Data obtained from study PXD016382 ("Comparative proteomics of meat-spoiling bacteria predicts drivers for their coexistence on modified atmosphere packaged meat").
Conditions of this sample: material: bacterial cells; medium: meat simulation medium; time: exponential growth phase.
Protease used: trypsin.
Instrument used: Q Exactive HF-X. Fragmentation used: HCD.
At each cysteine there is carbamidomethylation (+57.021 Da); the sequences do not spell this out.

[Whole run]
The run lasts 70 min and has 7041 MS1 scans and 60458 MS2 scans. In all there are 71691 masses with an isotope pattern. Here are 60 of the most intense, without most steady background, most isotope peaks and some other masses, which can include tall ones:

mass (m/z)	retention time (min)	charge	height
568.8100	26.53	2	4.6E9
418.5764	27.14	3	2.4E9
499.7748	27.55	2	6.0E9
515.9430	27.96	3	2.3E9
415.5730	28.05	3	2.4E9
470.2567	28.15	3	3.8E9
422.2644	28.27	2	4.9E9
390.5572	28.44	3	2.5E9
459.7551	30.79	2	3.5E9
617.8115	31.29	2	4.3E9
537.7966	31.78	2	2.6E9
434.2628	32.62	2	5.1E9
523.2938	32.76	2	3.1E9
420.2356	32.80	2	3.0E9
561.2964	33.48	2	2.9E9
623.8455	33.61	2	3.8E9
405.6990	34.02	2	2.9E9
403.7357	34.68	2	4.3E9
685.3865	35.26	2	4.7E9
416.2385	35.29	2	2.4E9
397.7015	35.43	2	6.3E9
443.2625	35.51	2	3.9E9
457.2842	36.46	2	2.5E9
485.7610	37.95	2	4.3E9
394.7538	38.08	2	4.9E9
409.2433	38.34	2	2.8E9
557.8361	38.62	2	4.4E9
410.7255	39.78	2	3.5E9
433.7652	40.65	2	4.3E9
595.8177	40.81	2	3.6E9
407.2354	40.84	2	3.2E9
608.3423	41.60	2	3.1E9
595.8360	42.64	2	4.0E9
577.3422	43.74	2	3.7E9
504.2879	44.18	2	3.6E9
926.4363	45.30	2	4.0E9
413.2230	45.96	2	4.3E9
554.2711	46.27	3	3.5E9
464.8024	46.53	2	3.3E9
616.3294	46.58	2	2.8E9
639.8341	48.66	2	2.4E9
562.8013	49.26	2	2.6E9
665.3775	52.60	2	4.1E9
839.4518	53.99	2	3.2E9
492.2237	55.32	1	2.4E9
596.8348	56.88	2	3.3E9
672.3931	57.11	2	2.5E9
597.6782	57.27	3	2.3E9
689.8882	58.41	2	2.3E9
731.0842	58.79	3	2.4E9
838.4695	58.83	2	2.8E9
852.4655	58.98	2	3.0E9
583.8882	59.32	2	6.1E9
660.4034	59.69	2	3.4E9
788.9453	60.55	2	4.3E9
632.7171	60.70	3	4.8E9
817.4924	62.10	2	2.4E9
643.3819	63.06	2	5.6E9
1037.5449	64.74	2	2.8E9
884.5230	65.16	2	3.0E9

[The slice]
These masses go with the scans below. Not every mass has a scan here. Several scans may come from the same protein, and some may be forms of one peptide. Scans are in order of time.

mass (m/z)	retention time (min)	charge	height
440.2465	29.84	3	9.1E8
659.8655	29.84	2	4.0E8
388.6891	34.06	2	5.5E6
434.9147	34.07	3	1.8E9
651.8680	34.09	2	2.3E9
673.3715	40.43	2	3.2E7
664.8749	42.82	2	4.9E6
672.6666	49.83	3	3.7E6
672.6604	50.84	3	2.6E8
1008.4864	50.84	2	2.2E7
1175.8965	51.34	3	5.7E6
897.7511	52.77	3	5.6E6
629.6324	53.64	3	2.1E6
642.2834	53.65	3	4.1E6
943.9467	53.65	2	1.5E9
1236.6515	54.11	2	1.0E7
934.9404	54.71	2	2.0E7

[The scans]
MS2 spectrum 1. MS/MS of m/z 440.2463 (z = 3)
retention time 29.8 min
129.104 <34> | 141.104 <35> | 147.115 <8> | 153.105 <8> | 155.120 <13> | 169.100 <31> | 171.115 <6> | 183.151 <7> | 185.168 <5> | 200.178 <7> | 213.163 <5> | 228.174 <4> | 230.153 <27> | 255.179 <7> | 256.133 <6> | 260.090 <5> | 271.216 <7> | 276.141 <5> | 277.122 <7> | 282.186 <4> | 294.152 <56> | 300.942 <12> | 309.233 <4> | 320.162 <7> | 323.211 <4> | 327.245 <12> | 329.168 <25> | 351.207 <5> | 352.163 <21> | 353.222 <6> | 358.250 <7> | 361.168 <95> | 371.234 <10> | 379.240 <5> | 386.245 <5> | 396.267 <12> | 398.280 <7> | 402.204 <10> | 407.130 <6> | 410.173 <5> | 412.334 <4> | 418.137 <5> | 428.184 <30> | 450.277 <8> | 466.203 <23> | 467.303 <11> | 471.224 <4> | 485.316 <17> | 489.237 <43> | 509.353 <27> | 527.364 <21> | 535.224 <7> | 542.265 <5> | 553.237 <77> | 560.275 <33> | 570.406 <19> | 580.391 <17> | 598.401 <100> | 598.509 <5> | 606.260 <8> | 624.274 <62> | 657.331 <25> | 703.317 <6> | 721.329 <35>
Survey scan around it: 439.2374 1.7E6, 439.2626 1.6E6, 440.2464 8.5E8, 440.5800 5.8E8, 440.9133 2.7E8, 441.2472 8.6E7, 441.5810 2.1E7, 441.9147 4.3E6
Match: KVVISAPASGDM(ox)K (high)
Protein: Glyceraldehyde-3-phosphate dehydrogenase (gap, A0A1D2K175)
Identified fragments:
147.115	y1
294.152	y2
466.203	y4
553.237	y5
277.122	y5++
624.274	y6
721.329	y7
361.168	y7++
228.174	b2
327.245	b3
527.364	b5
598.401	b6
129.104	y1-H2O
230.153	y2-CH4SO
276.141	y2-H2O
402.204	y4-CH4SO
489.237	y5-CH4SO
535.224	y5-H2O
560.275	y6-CH4SO
606.260	y6-H2O
657.331	y7-CH4SO
703.317	y7-H2O
329.168	y7-CH4SO++
352.163	y7-H2O++
309.233	b3-H2O
155.120	b3-H2O++
509.353	b5-H2O
255.179	b5-H2O++
580.391	b6-H2O
200.178	a2
570.406	a6
141.104	int(AP-CO)
169.100	int(AP)
185.168	int(VI-CO)
213.163	int(VI)
256.133	int(SAP)
260.090	int(SGD)
371.234	int(VISA)
407.130	int(SGDM(ox))
428.184	int(PASGD)

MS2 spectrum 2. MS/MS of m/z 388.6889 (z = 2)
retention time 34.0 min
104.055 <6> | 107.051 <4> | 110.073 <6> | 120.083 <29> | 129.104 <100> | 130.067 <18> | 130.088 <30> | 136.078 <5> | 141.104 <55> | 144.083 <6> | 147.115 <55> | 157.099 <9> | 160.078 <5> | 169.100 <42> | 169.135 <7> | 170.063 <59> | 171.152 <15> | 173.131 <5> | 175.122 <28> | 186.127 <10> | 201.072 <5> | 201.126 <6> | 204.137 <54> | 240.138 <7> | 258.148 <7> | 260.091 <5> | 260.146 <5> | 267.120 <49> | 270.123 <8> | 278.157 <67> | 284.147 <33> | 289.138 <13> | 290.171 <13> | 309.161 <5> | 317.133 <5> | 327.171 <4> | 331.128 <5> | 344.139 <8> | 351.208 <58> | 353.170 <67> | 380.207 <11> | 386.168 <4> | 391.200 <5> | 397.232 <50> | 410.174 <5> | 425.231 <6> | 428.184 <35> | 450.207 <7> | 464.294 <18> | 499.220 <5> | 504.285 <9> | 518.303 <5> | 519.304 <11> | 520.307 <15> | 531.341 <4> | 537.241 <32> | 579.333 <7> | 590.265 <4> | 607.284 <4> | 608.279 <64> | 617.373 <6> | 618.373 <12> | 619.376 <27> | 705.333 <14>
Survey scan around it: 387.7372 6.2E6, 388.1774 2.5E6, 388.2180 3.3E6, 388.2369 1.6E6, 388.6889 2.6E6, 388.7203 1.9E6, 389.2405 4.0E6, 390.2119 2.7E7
Match: APASGDMK (high)
Protein: Glyceraldehyde-3-phosphate dehydrogenase (gap, A0A1D2K175)
Identified fragments:
147.115	y1
278.157	y2
450.207	y4
537.241	y5
608.279	y6
705.333	y7
353.170	y7++
169.100	b2
240.138	b3
327.171	b4
499.220	b6
129.104	y1-H2O
130.088	y1-NH3
260.146	y2-H2O
590.265	y6-H2O
309.161	b4-H2O
141.104	a2
260.091	int(SGD)
331.128	int(ASGD)
428.184	int(PASGD)
104.055	imm. M

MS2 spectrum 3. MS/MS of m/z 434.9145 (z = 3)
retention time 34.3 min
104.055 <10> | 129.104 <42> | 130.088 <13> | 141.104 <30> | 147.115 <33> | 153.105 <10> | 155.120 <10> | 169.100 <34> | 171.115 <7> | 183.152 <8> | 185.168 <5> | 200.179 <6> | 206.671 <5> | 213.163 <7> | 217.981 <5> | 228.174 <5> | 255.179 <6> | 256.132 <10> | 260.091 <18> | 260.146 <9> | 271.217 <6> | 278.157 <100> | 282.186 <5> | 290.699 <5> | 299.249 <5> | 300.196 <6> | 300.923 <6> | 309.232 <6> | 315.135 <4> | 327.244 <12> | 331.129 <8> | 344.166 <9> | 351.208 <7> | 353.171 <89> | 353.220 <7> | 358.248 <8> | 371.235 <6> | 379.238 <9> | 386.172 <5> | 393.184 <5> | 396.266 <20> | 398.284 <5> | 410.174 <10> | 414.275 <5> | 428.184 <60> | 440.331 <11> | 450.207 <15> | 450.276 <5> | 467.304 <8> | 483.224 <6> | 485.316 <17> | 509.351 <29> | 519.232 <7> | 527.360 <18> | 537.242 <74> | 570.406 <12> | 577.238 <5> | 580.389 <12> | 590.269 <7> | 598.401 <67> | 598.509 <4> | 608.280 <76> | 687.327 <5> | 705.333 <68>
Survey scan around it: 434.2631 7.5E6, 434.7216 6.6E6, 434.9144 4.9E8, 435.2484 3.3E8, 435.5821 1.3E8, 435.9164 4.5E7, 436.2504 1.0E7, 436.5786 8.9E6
Compared with scan 1, this peptide measures about 16.00 Da lighter. Recurring here: that scan's b2, b3, b5, b6 and y1. Shifted by that mass: scan 1's y2 to 278.157, y4 to 450.207, y5 to 537.242, y6 to 608.280, y7 to 705.333.
Match: KVVISAPASGDMK (high)
Protein: Glyceraldehyde-3-phosphate dehydrogenase (gap, A0A1D2K175)
Identified fragments:
147.115	y1
278.157	y2
393.184	y3
450.207	y4
537.242	y5
608.280	y6
705.333	y7
353.171	y7++
228.174	b2
327.244	b3
440.331	b4
527.360	b5
598.401	b6
129.104	y1-H2O
130.088	y1-NH3
260.146	y2-H2O
519.232	y5-H2O
590.269	y6-H2O
687.327	y7-H2O
344.166	y7-H2O++
309.232	b3-H2O
155.120	b3-H2O++
509.351	b5-H2O
255.179	b5-H2O++
580.389	b6-H2O
290.699	b6-H2O++
200.179	a2
299.249	a3
570.406	a6
141.104	int(AP-CO)
169.100	int(AP)
185.168	int(VI-CO)
213.163	int(VI)
256.132	int(SAP)
260.091	int(SGD)
282.186	int(VIS-H2O)
300.196	int(VIS)
331.129	int(ASGD)
371.235	int(VISA)
428.184	int(PASGD)
104.055	imm. M

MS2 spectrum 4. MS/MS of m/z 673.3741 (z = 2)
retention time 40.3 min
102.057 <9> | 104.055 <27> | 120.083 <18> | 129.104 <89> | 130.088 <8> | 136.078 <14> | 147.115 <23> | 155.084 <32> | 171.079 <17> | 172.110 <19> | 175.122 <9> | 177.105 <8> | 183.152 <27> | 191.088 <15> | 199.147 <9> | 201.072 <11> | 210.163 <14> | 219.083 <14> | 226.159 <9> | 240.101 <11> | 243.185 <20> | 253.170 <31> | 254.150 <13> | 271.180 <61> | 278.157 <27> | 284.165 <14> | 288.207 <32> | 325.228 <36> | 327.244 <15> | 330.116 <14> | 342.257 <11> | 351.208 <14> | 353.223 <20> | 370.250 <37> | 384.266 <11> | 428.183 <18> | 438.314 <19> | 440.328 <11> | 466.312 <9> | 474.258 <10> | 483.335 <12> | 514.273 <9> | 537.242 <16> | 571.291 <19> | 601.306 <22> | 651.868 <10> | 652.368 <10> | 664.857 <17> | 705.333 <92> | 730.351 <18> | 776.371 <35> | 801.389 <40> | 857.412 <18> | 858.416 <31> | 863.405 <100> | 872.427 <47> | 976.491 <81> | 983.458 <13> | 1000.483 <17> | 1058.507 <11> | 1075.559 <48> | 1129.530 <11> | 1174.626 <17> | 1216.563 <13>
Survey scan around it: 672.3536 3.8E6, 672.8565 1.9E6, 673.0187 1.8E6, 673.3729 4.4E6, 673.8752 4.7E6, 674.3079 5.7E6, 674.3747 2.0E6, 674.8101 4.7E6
Compared with scan 3, this peptide measures about 43.01 Da heavier. Recurring here: that scan's y1, y2, y5 and y7. Shifted by that mass: that scan's b2 to 271.180, b3 to 370.250, b4 to 483.335.
Match: (carb)-KVVISAPASGDMK (fairly high)
Protein: Glyceraldehyde-3-phosphate dehydrogenase (gap, A0A1D2K175)
Identified fragments:
147.115	y1
278.157	y2
537.242	y5
705.333	y7
776.371	y8
863.405	y9
976.491	y10
1075.559	y11
1174.626	y12
172.110	b1
271.180	b2
370.250	b3
483.335	b4
129.104	y1-H2O
130.088	y1-NH3
253.170	b2-H2O
254.150	b2-NH3
353.223	b3-NH3
466.312	b4-NH3
243.185	a2
342.257	a3
664.857	parent-NH3++
199.147	int(VV)
428.183	int(PASGD)
104.055	imm. M

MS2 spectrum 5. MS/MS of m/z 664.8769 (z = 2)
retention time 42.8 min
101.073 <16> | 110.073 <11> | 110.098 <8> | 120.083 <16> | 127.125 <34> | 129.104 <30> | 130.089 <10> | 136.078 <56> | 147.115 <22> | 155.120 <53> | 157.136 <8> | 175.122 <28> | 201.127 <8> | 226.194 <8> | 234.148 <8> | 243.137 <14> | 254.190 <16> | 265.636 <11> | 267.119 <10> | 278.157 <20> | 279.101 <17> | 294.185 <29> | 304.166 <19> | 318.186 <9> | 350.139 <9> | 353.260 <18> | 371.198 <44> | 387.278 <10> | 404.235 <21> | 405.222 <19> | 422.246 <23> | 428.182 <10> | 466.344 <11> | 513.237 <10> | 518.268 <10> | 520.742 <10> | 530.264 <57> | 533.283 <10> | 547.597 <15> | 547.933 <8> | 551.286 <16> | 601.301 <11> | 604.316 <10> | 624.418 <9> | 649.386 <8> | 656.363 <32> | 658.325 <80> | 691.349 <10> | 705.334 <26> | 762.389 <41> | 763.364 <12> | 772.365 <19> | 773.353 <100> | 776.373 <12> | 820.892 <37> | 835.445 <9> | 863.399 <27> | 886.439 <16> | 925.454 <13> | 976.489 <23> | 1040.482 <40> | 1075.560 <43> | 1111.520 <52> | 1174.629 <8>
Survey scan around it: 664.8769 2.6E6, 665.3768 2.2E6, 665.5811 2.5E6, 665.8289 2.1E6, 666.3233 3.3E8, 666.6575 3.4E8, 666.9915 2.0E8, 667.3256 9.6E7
Match: unidentified

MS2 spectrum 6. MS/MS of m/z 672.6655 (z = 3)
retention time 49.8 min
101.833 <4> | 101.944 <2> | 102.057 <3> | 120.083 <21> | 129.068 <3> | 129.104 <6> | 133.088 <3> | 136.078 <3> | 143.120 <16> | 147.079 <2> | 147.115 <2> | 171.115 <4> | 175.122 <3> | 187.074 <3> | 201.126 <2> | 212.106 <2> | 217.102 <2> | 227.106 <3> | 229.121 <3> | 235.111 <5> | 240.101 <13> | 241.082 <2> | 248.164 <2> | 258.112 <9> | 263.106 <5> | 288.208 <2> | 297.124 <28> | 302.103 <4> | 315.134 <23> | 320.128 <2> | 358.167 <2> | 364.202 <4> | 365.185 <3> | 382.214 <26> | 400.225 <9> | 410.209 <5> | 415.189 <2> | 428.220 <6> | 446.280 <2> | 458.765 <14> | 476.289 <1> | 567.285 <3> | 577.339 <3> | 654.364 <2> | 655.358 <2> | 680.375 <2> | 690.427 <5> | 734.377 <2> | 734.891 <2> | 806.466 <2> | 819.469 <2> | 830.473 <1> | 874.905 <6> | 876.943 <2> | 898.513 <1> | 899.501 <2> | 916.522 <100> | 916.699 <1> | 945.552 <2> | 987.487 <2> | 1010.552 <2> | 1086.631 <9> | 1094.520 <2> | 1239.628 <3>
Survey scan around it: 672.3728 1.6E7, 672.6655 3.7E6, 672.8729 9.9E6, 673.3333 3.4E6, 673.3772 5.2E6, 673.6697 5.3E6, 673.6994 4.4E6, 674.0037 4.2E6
Match: FDGEVEVNDGFFNVNGKK with an M+1 precursor (fairly high)
Protein: Glyceraldehyde-3-phosphate dehydrogenase (gap, A0A1D2K175)
Identified fragments:
147.115	y1
446.280	y4
806.466	y7
1010.552	y9
1239.628	y11
734.377	y13++
876.943	y16++
263.106	b2
320.128	b3
129.104	y1-H2O
235.111	a2
102.057	imm. E
120.083	imm. F

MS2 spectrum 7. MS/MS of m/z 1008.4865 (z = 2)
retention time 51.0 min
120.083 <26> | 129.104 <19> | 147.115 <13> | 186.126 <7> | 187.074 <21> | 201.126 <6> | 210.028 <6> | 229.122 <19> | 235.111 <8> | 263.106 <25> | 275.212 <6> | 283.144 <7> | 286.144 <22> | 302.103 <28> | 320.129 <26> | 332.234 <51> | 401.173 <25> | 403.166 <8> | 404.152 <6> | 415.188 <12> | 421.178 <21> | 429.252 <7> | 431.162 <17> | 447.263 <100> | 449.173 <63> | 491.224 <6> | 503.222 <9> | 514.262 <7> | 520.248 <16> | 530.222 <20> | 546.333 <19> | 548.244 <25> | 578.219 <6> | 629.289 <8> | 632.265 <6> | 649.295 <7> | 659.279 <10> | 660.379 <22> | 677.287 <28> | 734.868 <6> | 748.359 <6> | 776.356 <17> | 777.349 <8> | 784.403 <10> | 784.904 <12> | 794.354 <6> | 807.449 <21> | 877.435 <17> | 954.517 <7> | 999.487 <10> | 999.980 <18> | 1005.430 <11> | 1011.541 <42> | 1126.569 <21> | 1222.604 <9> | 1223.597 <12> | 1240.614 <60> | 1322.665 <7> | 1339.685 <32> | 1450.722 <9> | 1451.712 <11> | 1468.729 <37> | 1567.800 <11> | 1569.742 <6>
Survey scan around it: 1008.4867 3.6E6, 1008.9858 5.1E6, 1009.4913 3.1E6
Match: FDGEVEVNDGFFNVN(deam)GKK (high)
Protein: Glyceraldehyde-3-phosphate dehydrogenase (gap, A0A1D2K175)
Identified fragments:
147.115	y1
275.212	y2
332.234	y3
447.263	y4
546.333	y5
660.379	y6
807.449	y7
954.517	y8
1011.541	y9
1126.569	y10
1240.614	y11
1339.685	y12
1468.729	y13
734.868	y13++
1567.800	y14
784.403	y14++
877.435	y16++
263.106	b2
320.129	b3
449.173	b4
548.244	b5
677.287	b6
776.356	b7
1005.430	b9
129.104	y1-H2O
429.252	y4-H2O
1222.604	y11-H2O
1223.597	y11-NH3
1322.665	y12-NH3
1450.722	y13-H2O
1451.712	y13-NH3
431.162	b4-H2O
659.279	b6-H2O
235.111	a2
421.178	a4
520.248	a5
649.295	a6
748.359	a7
999.487	parent-H2O++
999.980	parent-NH3++
186.126	int(GK)
187.074	int(GE)
201.126	int(EV-CO)
229.122	int(EV)
286.144	int(GEV)
302.103	int(DGE)
401.173	int(DGEV)
415.188	int(GEVE)
120.083	imm. F
784.904	y14++ 13C

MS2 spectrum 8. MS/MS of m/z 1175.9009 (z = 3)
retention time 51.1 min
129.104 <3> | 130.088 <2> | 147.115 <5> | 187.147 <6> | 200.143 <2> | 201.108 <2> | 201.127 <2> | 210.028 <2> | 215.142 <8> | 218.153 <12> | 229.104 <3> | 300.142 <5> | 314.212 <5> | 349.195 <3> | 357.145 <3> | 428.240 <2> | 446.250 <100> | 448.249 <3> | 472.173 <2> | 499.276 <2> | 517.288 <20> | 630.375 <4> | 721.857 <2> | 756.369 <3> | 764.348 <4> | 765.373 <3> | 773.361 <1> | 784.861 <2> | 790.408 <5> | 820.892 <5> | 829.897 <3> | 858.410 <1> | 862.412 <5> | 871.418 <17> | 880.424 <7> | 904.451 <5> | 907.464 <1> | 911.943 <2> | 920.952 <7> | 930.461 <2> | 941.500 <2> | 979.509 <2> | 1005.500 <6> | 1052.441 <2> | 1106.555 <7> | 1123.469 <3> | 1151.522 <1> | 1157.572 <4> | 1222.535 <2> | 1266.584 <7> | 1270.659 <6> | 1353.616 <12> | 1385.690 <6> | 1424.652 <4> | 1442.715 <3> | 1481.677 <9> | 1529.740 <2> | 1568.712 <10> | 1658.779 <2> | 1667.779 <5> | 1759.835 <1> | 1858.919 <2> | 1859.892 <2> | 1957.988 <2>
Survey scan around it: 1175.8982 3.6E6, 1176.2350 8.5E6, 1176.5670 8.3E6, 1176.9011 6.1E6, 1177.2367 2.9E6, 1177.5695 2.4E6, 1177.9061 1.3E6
Match: TIVYNVNHSELDGSETVVSGASCTTNCLAPMAK (high)
Protein: Glyceraldehyde-3-phosphate dehydrogenase (gap, A0A1D2K175)
Identified fragments:
147.115	y1
218.153	y2
349.195	y3
446.250	y4
517.288	y5
630.375	y6
790.408	y7
904.451	y8
1005.500	y9
1106.555	y10
1266.584	y11
1353.616	y12
1424.652	y13
1481.677	y14
1568.712	y15
784.861	y15++
1667.779	y16
215.142	b2
314.212	b3
941.500	b8
1157.572	b10
1270.659	b11
1385.690	b12
1442.715	b13
721.857	b13++
1529.740	b14
765.373	b14++
1658.779	b15
829.897	b15++
1759.835	b16
880.424	b16++
1858.919	b17
1957.988	b18
129.104	y1-H2O
130.088	y1-NH3
200.143	y2-H2O
201.127	y2-NH3
428.240	y4-H2O
756.369	b14-H2O++
820.892	b15-H2O++
871.418	b16-H2O++
920.952	b17-H2O++
187.147	a2
201.108	int(PM-CO)
229.104	int(PM)
300.142	int(APM)

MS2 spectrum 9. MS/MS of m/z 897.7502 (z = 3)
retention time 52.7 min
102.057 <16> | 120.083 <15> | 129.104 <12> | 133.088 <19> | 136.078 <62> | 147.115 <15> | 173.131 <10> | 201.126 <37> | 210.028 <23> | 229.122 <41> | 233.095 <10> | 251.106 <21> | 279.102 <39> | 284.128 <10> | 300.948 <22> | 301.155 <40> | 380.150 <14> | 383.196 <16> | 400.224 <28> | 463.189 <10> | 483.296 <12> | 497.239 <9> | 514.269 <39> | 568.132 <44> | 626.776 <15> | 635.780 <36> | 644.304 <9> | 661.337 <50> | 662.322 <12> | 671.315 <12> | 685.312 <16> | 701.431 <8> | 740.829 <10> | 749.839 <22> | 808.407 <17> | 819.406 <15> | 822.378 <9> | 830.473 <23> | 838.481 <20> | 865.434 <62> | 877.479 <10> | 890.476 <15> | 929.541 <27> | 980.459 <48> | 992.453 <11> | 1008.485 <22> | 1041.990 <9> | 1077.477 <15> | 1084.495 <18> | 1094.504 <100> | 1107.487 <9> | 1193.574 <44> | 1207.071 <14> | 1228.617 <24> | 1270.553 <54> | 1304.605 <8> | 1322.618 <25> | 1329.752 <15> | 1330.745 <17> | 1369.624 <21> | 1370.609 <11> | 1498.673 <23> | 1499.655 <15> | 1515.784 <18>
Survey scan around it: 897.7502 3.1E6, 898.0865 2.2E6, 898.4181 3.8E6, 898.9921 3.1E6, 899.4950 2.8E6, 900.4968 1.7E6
Match: YDTTQGRFDGEVEVNDGFFNVN(-nh3)GK (medium)
Protein: Glyceraldehyde-3-phosphate dehydrogenase (gap, A0A1D2K175), if the peptide is right
Identified fragments:
147.115	y1
301.155	y3
400.224	y4
514.269	y5
661.337	y6
808.407	y7
865.434	y8
980.459	y9
1094.504	y10
1193.574	y11
1322.618	y12
1041.990	y19++
1207.071	y22++
279.102	b2
380.150	b3
822.378	b7
1084.495	b9
1270.553	b11
635.780	b11++
1369.624	b12
685.312	b12++
1498.673	b13
749.839	b13++
129.104	y1-H2O
284.128	y3-NH3
383.196	y4-NH3
497.239	y5-NH3
644.304	y6-NH3
1077.477	y10-NH3
1304.605	y12-H2O
463.189	b4-H2O
626.776	b11-H2O++
740.829	b13-H2O++
251.106	a2
201.126	int(EV-CO)
229.122	int(EV)
102.057	imm. E
120.083	imm. F
136.078	imm. Y

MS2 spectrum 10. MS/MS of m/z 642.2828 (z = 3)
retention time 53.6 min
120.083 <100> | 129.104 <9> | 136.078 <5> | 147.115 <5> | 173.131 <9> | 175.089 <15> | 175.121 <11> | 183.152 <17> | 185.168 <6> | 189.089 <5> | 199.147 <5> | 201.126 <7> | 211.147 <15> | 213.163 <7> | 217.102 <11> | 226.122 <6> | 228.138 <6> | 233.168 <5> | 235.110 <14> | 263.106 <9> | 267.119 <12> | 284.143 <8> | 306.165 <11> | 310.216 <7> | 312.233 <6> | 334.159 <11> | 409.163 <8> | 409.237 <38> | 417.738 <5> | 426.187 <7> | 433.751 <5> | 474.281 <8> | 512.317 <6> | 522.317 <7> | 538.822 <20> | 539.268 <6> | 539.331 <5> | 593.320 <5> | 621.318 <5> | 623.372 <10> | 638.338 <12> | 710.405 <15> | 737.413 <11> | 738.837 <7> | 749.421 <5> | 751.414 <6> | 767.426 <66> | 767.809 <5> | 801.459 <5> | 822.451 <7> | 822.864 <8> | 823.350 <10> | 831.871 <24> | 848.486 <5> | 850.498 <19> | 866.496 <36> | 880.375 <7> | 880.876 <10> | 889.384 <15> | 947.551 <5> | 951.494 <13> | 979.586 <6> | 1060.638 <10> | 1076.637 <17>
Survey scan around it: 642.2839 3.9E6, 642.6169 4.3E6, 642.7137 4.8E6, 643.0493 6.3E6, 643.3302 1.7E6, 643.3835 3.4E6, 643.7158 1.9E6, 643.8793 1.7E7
Match: not identified

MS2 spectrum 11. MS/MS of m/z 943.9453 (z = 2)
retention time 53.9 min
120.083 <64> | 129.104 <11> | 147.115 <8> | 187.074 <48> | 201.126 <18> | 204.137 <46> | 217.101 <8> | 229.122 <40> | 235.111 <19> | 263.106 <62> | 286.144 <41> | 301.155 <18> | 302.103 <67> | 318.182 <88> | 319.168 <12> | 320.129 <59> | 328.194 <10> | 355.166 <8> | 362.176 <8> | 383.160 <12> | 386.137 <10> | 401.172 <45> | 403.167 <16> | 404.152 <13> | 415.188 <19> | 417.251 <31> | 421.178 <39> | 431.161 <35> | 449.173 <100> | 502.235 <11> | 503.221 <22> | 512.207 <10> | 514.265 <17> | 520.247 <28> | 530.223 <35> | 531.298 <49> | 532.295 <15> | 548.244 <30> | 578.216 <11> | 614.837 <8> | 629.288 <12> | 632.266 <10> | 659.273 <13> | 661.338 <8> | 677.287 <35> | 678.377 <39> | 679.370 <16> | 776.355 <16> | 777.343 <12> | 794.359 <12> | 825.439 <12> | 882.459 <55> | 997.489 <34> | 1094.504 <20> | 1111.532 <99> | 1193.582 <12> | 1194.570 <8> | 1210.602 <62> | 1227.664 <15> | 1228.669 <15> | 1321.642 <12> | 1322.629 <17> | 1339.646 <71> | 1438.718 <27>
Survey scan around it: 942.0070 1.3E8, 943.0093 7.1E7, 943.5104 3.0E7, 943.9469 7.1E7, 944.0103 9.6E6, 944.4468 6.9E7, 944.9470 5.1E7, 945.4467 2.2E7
Relative to scan 7, this peptide measures about 129.08 Da lighter. Shared peaks include that scan's b2, b3, b4, b5, b6, b7 and y1. Moved by the same mass: scan 7's y4 to 318.182 (y3 here), y5 to 417.251 (y4 here), y6 to 531.298 (y5 here), y8 to 825.439 (y7 here), y9 to 882.459 (y8 here).
Match: FDGEVEVNDGFFNVNGK (high)
Protein: Glyceraldehyde-3-phosphate dehydrogenase (gap, A0A1D2K175)
Identified fragments:
147.115	y1
204.137	y2
318.182	y3
417.251	y4
531.298	y5
825.439	y7
882.459	y8
997.489	y9
1111.532	y10
1210.602	y11
1339.646	y12
1438.718	y13
263.106	b2
320.129	b3
449.173	b4
548.244	b5
677.287	b6
776.355	b7
129.104	y1-H2O
301.155	y3-NH3
514.265	y5-NH3
661.338	y6-NH3
1094.504	y10-NH3
1193.582	y11-NH3
1321.642	y12-H2O
1322.629	y12-NH3
431.161	b4-H2O
659.273	b6-H2O
235.111	a2
421.178	a4
520.247	a5
187.074	int(GE)
201.126	int(EV-CO)
229.122	int(EV)
286.144	int(GEV)
302.103	int(DGE)
328.194	int(VEV)
401.172	int(DGEV)
415.188	int(GEVE)
120.083	imm. F

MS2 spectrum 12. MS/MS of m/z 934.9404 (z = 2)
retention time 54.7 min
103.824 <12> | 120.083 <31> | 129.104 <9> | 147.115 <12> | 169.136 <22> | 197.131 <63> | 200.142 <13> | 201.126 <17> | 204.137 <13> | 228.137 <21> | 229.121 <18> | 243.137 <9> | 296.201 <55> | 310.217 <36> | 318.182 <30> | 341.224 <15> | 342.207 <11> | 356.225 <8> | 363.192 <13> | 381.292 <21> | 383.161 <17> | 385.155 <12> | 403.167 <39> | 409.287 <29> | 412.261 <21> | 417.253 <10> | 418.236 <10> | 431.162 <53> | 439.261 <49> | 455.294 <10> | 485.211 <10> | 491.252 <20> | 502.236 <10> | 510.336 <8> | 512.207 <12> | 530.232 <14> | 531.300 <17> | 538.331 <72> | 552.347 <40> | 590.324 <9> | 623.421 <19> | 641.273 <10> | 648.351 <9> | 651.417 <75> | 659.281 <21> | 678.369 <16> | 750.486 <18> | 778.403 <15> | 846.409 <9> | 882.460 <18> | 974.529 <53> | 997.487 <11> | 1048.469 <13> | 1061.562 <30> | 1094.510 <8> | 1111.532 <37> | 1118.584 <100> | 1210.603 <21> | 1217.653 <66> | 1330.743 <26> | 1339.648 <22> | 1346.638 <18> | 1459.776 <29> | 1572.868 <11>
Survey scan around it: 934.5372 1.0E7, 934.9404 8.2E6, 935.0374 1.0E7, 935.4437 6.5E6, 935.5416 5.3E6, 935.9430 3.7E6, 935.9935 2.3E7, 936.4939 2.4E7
Against scan 11, this peptide measures about 18.01 Da lighter. Shared peaks include that scan's y3, y4, y5, y8, y9, y10, y11 and y12. Moved by the same mass: scan 11's b4 to 431.162, b5 to 530.232, b6 to 659.281.
Match: FD(-h2o)GEVEVNDGFFNVNGK (low) / FDGE(-h2o)VEVNDGFFNVNGK (very low)
These differ only in where the modification sits.
Protein: Glyceraldehyde-3-phosphate dehydrogenase (gap, A0A1D2K175)
Identified fragments for the first candidate:
147.115	y1
204.137	y2
318.182	y3
417.253	y4
531.300	y5
678.369	y6
882.460	y8
997.487	y9
1111.532	y10
1210.603	y11
1339.648	y12
431.162	b4
530.232	b5
659.281	b6
129.104	y1-H2O
1094.510	y10-NH3
403.167	a4
502.236	a5
120.083	imm. F

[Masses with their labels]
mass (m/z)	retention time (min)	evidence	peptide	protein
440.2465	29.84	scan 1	KVVISAPASGDM(ox)K	gap
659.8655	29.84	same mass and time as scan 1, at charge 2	KVVISAPASGDM(ox)K	gap
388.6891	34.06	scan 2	APASGDMK	gap
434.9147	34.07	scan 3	KVVISAPASGDMK	gap
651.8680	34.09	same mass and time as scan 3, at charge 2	KVVISAPASGDMK	gap
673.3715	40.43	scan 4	(carb)-KVVISAPASGDMK	gap
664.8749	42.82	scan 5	no label	-
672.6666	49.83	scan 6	FDGEVEVNDGFFNVNGKK with an M+1 precursor	gap
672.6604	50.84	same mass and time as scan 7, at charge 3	FDGEVEVNDGFFNVN(deam)GKK	gap
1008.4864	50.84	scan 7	FDGEVEVNDGFFNVN(deam)GKK	gap
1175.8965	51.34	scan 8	TIVYNVNHSELDGSETVVSGASCTTNCLAPMAK	gap
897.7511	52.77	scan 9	YDTTQGRFDGEVEVNDGFFNVN(-nh3)GK (uncertain)	gap, if the peptide is right
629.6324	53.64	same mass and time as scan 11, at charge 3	FDGEVEVNDGFFNVNGK	gap
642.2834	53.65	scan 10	no label	-
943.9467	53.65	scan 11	FDGEVEVNDGFFNVNGK	gap
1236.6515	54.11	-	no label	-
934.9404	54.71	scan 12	FD(-h2o)GEVEVNDGFFNVNGK (site uncertain)	gap

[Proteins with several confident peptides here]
- Scans 1, 2, 3, 4, 6, 7, 8, 11 and 12: 5 peptides of Glyceraldehyde-3-phosphate dehydrogenase (gap, A0A1D2K175). These scans cover residues 54-71 and 116-161 of its 338 residues. Scan 9 may belong here too.